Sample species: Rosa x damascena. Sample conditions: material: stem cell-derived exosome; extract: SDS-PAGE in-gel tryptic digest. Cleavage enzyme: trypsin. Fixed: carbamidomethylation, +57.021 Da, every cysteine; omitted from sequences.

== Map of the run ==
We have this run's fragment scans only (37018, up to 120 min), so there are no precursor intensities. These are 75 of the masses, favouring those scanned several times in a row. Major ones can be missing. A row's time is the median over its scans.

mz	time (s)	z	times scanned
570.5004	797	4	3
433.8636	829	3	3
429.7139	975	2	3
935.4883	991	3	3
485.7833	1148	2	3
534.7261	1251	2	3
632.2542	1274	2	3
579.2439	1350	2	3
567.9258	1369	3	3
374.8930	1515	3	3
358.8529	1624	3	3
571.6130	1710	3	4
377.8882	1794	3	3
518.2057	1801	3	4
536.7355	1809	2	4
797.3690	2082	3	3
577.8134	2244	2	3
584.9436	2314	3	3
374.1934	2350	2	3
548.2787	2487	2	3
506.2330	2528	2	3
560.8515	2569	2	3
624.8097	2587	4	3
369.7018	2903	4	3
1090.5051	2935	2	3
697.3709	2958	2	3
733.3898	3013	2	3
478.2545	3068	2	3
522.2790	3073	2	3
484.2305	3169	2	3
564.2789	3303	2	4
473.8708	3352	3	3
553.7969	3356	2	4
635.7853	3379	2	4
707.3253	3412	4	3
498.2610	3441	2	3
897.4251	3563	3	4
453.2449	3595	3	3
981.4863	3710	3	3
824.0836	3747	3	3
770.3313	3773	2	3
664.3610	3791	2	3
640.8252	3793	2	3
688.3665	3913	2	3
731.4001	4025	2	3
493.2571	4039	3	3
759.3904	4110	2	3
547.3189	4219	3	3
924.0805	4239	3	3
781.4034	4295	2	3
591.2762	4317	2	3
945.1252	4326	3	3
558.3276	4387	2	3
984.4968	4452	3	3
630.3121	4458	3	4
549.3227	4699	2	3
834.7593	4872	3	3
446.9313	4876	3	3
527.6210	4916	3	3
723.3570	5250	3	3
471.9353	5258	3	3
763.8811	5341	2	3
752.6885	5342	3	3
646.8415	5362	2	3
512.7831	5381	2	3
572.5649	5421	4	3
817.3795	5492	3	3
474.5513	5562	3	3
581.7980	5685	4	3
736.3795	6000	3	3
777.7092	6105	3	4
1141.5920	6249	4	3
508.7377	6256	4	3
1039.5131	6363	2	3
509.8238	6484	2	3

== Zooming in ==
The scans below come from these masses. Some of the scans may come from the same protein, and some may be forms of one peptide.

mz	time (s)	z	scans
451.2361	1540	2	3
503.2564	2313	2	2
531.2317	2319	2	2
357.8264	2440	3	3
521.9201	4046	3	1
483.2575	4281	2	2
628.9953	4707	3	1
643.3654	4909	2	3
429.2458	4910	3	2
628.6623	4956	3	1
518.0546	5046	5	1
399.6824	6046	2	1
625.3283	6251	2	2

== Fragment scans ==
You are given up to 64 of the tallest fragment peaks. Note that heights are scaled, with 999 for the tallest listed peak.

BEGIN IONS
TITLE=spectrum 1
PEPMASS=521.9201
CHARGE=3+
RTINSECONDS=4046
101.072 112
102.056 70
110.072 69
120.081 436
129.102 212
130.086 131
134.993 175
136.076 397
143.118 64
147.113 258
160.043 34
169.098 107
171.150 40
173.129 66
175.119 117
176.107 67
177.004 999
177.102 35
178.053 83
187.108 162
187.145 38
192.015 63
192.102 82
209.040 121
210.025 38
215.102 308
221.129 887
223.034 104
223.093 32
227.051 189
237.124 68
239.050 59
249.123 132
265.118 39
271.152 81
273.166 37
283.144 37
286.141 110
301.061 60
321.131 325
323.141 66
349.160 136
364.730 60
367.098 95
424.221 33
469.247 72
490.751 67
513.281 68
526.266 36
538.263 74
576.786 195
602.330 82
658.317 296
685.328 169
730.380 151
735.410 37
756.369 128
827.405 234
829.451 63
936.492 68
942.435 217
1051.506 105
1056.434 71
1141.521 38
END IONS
Hits:
#1 TFYTDSNGRDFIK, probability 0.99
Protein: Alpha-mannosidase (RchiOBHm_Chr2g0176491, A0A2P6S6R7, Rosa chinensis)
Matched peaks: 120.08 (immonium F) | 129.10 (y1-H2O) | 130.09 (y1-NH3) | 136.08 (immonium Y) | 147.11 (y1) | 221.13 (a2) | 249.12 (b2) | 526.27 (y9^2) | 576.79 (y10^2) | 658.32 (y11^2) | 735.41 (y6) | 936.49 (y8) | 1051.51 (y9)

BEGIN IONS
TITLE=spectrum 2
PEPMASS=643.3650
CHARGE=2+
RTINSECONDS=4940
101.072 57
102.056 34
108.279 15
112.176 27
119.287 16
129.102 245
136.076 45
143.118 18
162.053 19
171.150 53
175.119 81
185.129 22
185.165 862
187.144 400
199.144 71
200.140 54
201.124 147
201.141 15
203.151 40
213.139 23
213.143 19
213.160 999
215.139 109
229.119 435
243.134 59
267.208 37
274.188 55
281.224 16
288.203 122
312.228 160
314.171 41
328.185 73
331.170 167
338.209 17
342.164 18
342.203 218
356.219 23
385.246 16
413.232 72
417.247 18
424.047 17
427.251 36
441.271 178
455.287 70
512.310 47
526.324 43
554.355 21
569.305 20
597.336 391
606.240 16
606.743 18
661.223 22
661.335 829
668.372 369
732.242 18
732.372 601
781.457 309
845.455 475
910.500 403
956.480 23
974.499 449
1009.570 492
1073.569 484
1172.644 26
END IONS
Hits:
#1 LVVELAPM[+15.9949]EIR, probability 0.99
Protein: Alpha-mannosidase (RchiOBHm_Chr2g0176491, A0A2P6S6R7, Rosa chinensis)
Matched peaks: 102.06 (immonium E) | 171.15 (VV-CO internal) | 175.12 (y1) | 185.13 (LA internal) | 185.17 (a2) | 199.14 (VV internal) | 201.12 (VE-CO internal) | 213.16 (b2) | 215.14 (EL-CO internal) | 229.12 (VE internal) | 243.13 (EL internal) | 288.20 (y2) | 312.23 (b3) | 314.17 (ELA internal) | 328.19 (VVE internal) | 331.17 (y5^2) | 342.20 (VEL internal) | 417.25 (y3) | 441.27 (b4) | 554.36 (b5) | 597.34 (y5-CH4SO) | 661.34 (y5) | 668.37 (y6-CH4SO) | 732.37 (y6) | 781.46 (y7-CH4SO) | 845.46 (y7) | 910.50 (y8-CH4SO) | 956.48 (y8-H2O) | 974.50 (y8) | 1009.57 (y9-CH4SO) | 1073.57 (y9) | 1172.64 (y10)

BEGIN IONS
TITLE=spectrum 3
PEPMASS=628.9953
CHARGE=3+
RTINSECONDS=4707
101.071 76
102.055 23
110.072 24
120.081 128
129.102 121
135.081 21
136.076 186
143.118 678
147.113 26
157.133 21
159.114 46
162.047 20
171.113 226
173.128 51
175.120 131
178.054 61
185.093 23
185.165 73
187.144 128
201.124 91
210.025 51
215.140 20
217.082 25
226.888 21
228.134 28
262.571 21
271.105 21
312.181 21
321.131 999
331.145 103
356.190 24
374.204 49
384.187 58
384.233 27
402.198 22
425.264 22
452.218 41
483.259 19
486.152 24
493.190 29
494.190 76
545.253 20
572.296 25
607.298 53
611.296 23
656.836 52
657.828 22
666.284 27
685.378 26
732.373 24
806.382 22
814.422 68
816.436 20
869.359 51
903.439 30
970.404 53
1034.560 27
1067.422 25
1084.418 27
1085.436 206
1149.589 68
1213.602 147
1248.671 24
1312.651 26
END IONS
Hits:
#1 AVGGSSLVDGQVELM[+15.9949]LHR selected as M+1, probability 0.99
Protein: Alpha-mannosidase (RchiOBHm_Chr2g0176491, A0A2P6S6R7, Rosa chinensis)
Matched peaks: 101.07 (immonium Q) | 102.06 (immonium E) | 110.07 (immonium H) | 143.12 (a2) | 171.11 (b2) | 175.12 (y1) | 228.13 (b3) | 312.18 (y2) | 425.26 (y3) | 572.30 (b7) | 607.30 (y10^2) | 656.84 (y11^2) | 685.38 (y5) | 814.42 (y6) | 1213.60 (y10) | 1248.67 (y11-CH4SO) | 1312.65 (b14)

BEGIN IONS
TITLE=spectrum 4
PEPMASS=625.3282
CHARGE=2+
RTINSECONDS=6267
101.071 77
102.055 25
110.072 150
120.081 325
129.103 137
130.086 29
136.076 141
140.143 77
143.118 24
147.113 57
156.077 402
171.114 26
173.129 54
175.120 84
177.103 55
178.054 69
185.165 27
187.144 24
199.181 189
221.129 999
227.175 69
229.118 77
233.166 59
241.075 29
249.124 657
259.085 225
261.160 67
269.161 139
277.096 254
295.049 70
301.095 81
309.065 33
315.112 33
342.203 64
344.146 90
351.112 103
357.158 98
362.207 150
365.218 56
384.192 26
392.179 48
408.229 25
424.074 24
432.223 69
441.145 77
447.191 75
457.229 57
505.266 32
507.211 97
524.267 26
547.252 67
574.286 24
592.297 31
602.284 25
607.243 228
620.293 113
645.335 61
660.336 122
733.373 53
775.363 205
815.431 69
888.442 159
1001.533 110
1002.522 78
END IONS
Hits:
#1 TFLIDLDYLH, probability 0.99
Protein: Alpha-mannosidase (RchiOBHm_Chr2g0176491, A0A2P6S6R7, Rosa chinensis)
Matched peaks: 110.07 (immonium H) | 120.08 (immonium F) | 136.08 (immonium Y) | 156.08 (y1) | 199.18 (LI-CO internal) | 221.13 (a2) | 227.18 (LI internal) | 229.12 (ID internal) | 233.17 (FL-CO internal) | 249.12 (b2) | 261.16 (FL internal) | 269.16 (y2) | 342.20 (LID internal) | 344.15 (DLD internal) | 362.21 (b3) | 392.18 (LDY internal) | 432.22 (y3) | 457.23 (IDLD internal) | 505.27 (LDYL internal) | 507.21 (DLDY internal) | 547.25 (y4) | 660.34 (y5) | 775.36 (y6) | 888.44 (y7) | 1001.53 (y8)

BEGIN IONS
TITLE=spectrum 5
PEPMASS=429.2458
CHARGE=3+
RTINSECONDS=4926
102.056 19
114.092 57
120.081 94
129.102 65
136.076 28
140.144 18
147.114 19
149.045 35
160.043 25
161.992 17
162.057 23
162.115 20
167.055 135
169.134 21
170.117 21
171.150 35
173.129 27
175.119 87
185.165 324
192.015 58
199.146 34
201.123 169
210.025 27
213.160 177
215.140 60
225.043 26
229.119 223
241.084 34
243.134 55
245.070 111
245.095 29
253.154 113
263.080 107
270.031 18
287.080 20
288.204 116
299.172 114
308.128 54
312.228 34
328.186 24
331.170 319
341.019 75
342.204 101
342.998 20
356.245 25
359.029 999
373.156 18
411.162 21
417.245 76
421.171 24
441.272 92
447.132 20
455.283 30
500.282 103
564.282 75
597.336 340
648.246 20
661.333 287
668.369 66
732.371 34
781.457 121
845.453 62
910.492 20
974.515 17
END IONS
The same neutral mass as scan 2, in a different charge state and at about the same time. Recurring here: scan 2's b4, y1, y2, y3, y5, y5^2, y6 and y7.
Hits:
#1 LVVELAPM[+15.9949]EIR, probability 0.99
Protein: Alpha-mannosidase (RchiOBHm_Chr2g0176491, A0A2P6S6R7, Rosa chinensis)
Matched peaks: 102.06 (immonium E) | 175.12 (y1) | 185.17 (a2) | 213.16 (b2) | 288.20 (y2) | 299.17 (y5-CH4SO^2) | 312.23 (b3) | 328.19 (VVE internal) | 331.17 (y5^2) | 342.20 (VEL internal) | 417.25 (y3) | 441.27 (b4) | 500.28 (y4-CH4SO) | 564.28 (y4) | 597.34 (y5-CH4SO) | 661.33 (y5) | 668.37 (y6-CH4SO) | 732.37 (y6) | 781.46 (y7-CH4SO) | 845.45 (y7)

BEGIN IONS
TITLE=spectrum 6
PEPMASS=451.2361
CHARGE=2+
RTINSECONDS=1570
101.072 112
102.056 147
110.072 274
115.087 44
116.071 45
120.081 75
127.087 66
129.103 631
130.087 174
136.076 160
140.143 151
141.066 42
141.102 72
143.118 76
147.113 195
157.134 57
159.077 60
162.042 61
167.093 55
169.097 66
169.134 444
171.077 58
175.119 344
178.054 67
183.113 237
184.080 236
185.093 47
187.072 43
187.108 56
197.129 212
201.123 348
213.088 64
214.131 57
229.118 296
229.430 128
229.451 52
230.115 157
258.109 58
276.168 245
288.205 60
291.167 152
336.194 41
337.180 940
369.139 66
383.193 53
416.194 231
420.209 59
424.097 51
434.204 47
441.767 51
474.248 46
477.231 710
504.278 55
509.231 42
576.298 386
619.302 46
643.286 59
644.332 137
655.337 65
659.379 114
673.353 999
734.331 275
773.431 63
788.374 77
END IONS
Hits:
#1 IDPVGEGSK, probability 0.99
Protein: Alpha-mannosidase (RchiOBHm_Chr2g0176491, A0A2P6S6R7, Rosa chinensis)
Matched peaks: 102.06 (immonium E) | 129.10 (y1-H2O) | 130.09 (y1-NH3) | 147.11 (y1) | 159.08 (GE-CO internal) | 169.13 (PV-CO internal) | 185.09 (DP-CO internal) | 187.07 (GE internal) | 197.13 (PV internal) | 201.12 (a2) | 213.09 (DP internal) | 229.12 (b2) | 230.12 (y5-H2O^2) | 291.17 (y3) | 337.18 (y7^2) | 383.19 (PVGE internal) | 420.21 (y4) | 477.23 (y5) | 576.30 (y6) | 655.34 (y7-H2O) | 673.35 (y7) | 788.37 (y8)

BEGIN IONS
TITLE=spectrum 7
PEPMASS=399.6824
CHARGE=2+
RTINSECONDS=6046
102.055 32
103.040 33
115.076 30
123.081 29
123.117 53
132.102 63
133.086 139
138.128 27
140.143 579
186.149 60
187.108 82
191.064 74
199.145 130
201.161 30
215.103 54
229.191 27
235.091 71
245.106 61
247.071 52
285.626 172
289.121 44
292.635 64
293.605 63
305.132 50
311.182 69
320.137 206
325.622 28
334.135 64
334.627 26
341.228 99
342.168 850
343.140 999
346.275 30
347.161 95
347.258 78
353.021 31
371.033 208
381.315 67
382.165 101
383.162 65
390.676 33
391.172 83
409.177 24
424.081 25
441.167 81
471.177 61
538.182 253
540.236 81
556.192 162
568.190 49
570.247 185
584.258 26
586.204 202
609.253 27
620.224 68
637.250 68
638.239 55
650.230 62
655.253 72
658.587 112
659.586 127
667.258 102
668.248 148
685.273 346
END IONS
Hits:
#1 DVLDSVL + a calcium ion in place of two protons (+37.947 Da) (site open), probability 0.40
#2 anything else, probability 0.60
Matched peaks: 132.10 (y1) | 187.11 (a2) | 215.10 (b2) | 390.68 (precursor-H2O^2) | 391.17 (precursor-NH3^2) | 471.18 (y4) | 568.19 (b5) | 584.26 (y5) | 667.26 (b6)

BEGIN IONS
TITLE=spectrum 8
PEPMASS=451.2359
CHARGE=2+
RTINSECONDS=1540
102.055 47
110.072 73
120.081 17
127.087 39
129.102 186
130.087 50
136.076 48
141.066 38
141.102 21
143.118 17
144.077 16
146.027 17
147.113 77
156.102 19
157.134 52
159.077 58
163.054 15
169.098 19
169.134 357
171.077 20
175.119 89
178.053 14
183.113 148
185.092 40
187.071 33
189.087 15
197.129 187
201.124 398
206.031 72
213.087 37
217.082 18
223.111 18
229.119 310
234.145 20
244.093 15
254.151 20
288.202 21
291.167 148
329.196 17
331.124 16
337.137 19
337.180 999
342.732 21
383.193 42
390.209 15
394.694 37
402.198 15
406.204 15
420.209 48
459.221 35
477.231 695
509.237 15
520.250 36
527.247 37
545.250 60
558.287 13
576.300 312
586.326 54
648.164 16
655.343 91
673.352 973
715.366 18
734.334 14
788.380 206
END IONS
Same precursor as scan 6. Recurring here: that scan's y1, y3, y4, y5, y6, y7, y7^2 and y8.
Hits:
#1 IDPVGEGSK, probability 0.99
Protein: Alpha-mannosidase (RchiOBHm_Chr2g0176491, A0A2P6S6R7, Rosa chinensis)
Matched peaks: 102.06 (immonium E) | 129.10 (y1-H2O) | 130.09 (y1-NH3) | 147.11 (y1) | 159.08 (GE-CO internal) | 169.13 (PV-CO internal) | 185.09 (DP-CO internal) | 187.07 (GE internal) | 197.13 (PV internal) | 201.12 (a2) | 213.09 (DP internal) | 229.12 (b2) | 234.15 (y2) | 244.09 (GEG internal) | 254.15 (PVG internal) | 291.17 (y3) | 331.12 (GEGS internal) | 337.18 (y7^2) | 383.19 (PVGE internal) | 394.69 (y8^2) | 402.20 (y4-H2O) | 420.21 (y4) | 459.22 (y5-H2O) | 477.23 (y5) | 527.25 (PVGEGS internal) | 558.29 (y6-H2O) | 576.30 (y6) | 655.34 (y7-H2O) | 673.35 (y7) | 788.38 (y8)

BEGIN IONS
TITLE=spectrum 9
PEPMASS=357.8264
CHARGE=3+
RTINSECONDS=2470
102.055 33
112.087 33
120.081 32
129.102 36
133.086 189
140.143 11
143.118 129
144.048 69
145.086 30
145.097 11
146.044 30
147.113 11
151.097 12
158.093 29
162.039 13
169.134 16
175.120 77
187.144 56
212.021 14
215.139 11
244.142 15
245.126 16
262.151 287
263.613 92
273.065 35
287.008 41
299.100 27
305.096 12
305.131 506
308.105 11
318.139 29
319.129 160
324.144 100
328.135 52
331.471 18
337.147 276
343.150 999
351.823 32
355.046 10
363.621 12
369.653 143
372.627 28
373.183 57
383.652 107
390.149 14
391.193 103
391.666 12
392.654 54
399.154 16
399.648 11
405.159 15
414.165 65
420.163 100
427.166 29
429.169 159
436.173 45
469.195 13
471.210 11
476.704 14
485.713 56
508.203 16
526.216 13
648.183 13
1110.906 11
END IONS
Hits:
#1 TLLEGEESR plus a calcium ion in place of two protons (+37.947 Da), site not determined, probability 0.90
Matched peaks: 102.06 (immonium E) | 112.09 (immonium R-NH3) | 158.09 (y1-NH3) | 175.12 (y1) | 187.14 (a2) | 215.14 (b2) | 244.14 (y2-H2O) | 245.13 (y2-NH3) | 262.15 (y2) | 299.10 (y5-H2O^2) | 308.11 (y5^2) | 324.14 (y8^3) | 351.82 (precursor-H2O^3) | 363.62 (y6-H2O^2) | 372.63 (y6^2) | 373.18 (y3-H2O) | 391.19 (y3) | 420.16 (y7-H2O^2) | 429.17 (y7^2) | 476.70 (y8-H2O^2) | 485.71 (y8^2)

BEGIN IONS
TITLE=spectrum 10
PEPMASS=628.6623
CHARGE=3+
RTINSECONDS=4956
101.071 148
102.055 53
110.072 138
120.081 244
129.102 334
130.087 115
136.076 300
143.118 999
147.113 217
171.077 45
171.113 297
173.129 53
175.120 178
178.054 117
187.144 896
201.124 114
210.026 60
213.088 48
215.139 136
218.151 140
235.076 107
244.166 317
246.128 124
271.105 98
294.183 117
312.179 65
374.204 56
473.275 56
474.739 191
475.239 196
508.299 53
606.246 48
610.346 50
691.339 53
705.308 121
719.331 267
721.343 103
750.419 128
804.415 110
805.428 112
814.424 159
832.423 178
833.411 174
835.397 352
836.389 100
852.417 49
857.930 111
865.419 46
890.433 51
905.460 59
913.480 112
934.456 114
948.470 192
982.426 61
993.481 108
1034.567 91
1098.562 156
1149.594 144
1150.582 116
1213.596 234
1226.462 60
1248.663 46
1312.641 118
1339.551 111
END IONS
Hits:
#1 AVGGSSLVDGQVELM[+15.9949]LHR, probability 0.85
#2 anything else, probability 0.15
Protein: Alpha-mannosidase (RchiOBHm_Chr2g0176491, A0A2P6S6R7, Rosa chinensis)
Matched peaks: 101.07 (immonium Q) | 102.06 (immonium E) | 110.07 (immonium H) | 143.12 (a2) | 171.11 (b2) | 175.12 (y1) | 312.18 (y2) | 508.30 (y4-CH4SO) | 814.42 (y6) | 913.48 (y7) | 1034.57 (y9-CH4SO) | 1098.56 (y9) | 1149.59 (y10-CH4SO) | 1213.60 (y10) | 1248.66 (y11-CH4SO)

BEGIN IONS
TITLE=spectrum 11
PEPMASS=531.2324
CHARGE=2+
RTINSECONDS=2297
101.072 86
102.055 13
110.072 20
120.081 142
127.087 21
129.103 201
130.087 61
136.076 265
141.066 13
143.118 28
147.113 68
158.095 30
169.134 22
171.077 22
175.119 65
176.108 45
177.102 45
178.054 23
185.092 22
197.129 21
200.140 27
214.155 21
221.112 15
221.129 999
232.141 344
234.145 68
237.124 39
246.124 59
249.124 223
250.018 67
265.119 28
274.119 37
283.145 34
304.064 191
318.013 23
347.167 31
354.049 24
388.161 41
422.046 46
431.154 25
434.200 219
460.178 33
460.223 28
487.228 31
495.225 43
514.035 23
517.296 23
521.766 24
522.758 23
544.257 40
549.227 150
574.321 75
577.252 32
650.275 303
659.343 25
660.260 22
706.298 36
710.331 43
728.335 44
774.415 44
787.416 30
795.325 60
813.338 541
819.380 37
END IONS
Compared with scan 1, this peptide measures about 502.29 Da lighter. Recurring here: that scan's b2. Moved by the same mass: scan 1's y8 to 434.20 (y4 here), y9 to 549.23 (y5 here).
Hits:
#1 TFYTDSN[+0.9840]GR, probability 0.99
Protein: Alpha-mannosidase (RchiOBHm_Chr2g0176491, A0A2P6S6R7, Rosa chinensis)
Matched peaks: 120.08 (immonium F) | 136.08 (immonium Y) | 158.10 (y1-NH3) | 175.12 (y1) | 221.13 (a2) | 232.14 (y2) | 237.12 (YT-CO internal) | 249.12 (b2) | 265.12 (YT internal) | 347.17 (y3) | 434.20 (y4) | 495.23 (b4-H2O) | 549.23 (y5) | 650.28 (y6) | 795.33 (y7-H2O) | 813.34 (y7)

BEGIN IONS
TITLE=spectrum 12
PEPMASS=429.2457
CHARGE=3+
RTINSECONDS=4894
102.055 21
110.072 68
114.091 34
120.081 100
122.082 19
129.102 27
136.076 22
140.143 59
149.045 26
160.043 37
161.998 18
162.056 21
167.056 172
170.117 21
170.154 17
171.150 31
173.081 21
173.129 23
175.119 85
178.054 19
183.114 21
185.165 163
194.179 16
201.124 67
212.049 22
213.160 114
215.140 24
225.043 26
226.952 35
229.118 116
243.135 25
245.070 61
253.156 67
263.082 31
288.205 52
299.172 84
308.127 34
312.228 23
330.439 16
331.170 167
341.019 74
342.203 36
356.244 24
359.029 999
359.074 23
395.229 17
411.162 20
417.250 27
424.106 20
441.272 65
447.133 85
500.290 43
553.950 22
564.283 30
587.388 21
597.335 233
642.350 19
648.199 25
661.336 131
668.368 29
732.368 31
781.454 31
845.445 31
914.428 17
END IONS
The same neutral mass as scan 2, in a different charge state. The peaks in common include scan 2's b4, y1, y2, y3, y5, y5^2, y6 and y7.
Hits:
#1 LVVELAPM[+15.9949]EIR, probability 0.99
Protein: Alpha-mannosidase (RchiOBHm_Chr2g0176491, A0A2P6S6R7, Rosa chinensis)
Matched peaks: 102.06 (immonium E) | 175.12 (y1) | 185.17 (a2) | 213.16 (b2) | 288.21 (y2) | 299.17 (y5-CH4SO^2) | 312.23 (b3) | 331.17 (y5^2) | 342.20 (VEL internal) | 417.25 (y3) | 441.27 (b4) | 564.28 (y4) | 597.34 (y5-CH4SO) | 661.34 (y5) | 732.37 (y6) | 781.45 (y7-CH4SO) | 845.45 (y7)

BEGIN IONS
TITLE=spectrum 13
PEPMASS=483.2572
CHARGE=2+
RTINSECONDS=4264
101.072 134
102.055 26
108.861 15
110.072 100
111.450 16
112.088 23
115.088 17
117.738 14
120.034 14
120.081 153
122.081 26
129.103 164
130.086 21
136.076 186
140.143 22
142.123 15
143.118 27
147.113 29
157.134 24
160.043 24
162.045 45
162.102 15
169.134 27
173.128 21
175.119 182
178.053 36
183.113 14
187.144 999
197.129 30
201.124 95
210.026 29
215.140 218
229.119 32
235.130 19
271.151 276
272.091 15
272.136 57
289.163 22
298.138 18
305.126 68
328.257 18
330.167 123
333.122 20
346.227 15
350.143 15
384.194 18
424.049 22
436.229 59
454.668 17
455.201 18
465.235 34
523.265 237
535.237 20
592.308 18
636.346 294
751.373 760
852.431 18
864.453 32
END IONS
Hits:
#1 TLDLSFNR, probability 0.99
Protein: non-specific serine/threonine protein kinase (RchiOBHm_Chr5g0034071, A0A2P6QAV6, Rosa chinensis)
Matched peaks: 112.09 (immonium R-NH3) | 120.08 (immonium F) | 173.13 (LS-CO internal) | 175.12 (y1) | 183.11 (LS-H2O internal) | 187.14 (a2) | 197.13 (b2-H2O) | 201.12 (LS internal) | 215.14 (b2) | 229.12 (LD internal) | 271.15 (y2-H2O) | 272.14 (y2-NH3) | 289.16 (y2) | 330.17 (b3) | 436.23 (y3) | 523.27 (y4) | 636.35 (y5) | 751.37 (y6) | 864.45 (y7)

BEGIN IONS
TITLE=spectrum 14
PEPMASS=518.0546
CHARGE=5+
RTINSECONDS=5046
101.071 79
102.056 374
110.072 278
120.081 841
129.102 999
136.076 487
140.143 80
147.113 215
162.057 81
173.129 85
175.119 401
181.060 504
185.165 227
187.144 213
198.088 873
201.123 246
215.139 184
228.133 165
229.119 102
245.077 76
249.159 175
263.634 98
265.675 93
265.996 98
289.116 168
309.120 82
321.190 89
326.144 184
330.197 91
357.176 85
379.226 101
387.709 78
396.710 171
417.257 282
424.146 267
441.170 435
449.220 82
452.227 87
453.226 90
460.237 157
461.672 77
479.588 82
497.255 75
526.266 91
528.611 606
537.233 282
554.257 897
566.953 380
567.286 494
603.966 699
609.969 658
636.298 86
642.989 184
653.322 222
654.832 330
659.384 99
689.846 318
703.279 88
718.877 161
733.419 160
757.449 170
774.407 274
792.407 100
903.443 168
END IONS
Hits: none found

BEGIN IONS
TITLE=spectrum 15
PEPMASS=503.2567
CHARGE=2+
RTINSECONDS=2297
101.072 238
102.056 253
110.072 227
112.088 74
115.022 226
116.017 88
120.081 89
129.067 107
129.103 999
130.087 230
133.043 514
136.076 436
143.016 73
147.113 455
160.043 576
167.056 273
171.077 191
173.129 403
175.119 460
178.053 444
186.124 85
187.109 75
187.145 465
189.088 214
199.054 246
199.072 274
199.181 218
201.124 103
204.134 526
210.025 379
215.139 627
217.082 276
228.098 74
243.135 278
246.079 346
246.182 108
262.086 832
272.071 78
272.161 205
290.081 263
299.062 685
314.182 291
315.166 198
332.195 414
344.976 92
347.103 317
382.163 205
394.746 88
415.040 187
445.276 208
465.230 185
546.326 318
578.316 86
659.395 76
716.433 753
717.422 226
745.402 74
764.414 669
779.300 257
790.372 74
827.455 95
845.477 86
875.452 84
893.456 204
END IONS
Hits:
#1 CEGLTIQGK, probability 0.99
Protein: Alpha-mannosidase (RchiOBHm_Chr2g0176491, A0A2P6S6R7, Rosa chinensis)
Matched peaks: 101.07 (immonium Q) | 102.06 (immonium E) | 129.10 (y1-H2O) | 130.09 (y1-NH3) | 133.04 (a1) | 147.11 (y1) | 186.12 (y2-H2O) | 187.11 (y2-NH3) | 204.13 (y2) | 262.09 (a2) | 272.07 (b2-H2O) | 272.16 (GLT internal) | 290.08 (b2) | 314.18 (y3-H2O) | 315.17 (y3-NH3) | 332.20 (y3) | 347.10 (b3) | 445.28 (y4) | 546.33 (y5) | 716.43 (y7) | 845.48 (y8)

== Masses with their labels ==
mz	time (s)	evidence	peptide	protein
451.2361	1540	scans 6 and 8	IDPVGEGSK	Alpha-mannosidase (A0A2P6S6R7)
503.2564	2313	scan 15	CEGLTIQGK	Alpha-mannosidase (A0A2P6S6R7)
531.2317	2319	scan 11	TFYTDSN[+0.9840]GR	Alpha-mannosidase (A0A2P6S6R7)
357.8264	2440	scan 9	TLLEGEESR and a calcium ion in place of two protons (+37.947 Da), position not fixed by the fragments	-
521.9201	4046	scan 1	TFYTDSNGRDFIK	Alpha-mannosidase (A0A2P6S6R7)
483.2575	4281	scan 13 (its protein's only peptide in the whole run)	TLDLSFNR	non-specific serine/threonine protein kinase (A0A2P6QAV6) (rests on one peptide)
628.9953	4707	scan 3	AVGGSSLVDGQVELM[+15.9949]LHR selected as M+1	Alpha-mannosidase (A0A2P6S6R7)
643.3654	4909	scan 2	LVVELAPM[+15.9949]EIR	Alpha-mannosidase (A0A2P6S6R7)
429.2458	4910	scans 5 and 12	LVVELAPM[+15.9949]EIR	Alpha-mannosidase (A0A2P6S6R7)
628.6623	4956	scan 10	AVGGSSLVDGQVELM[+15.9949]LHR	Alpha-mannosidase (A0A2P6S6R7)
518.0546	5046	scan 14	unassigned	-
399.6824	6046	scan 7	DVLDSVL plus a calcium ion in place of two protons (+37.947 Da), site not determined (only a guess)	-
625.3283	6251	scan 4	TFLIDLDYLH	Alpha-mannosidase (A0A2P6S6R7)

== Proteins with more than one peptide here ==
- Scans 1, 2, 3, 4, 5, 6, 8, 10, 11, 12 and 15: 7 peptides of Alpha-mannosidase (RchiOBHm_Chr2g0176491, A0A2P6S6R7, Rosa chinensis). These scans cover residues 739-751, 795-812, 836-844, 849-857 and 997-1017 of its 1021 residues.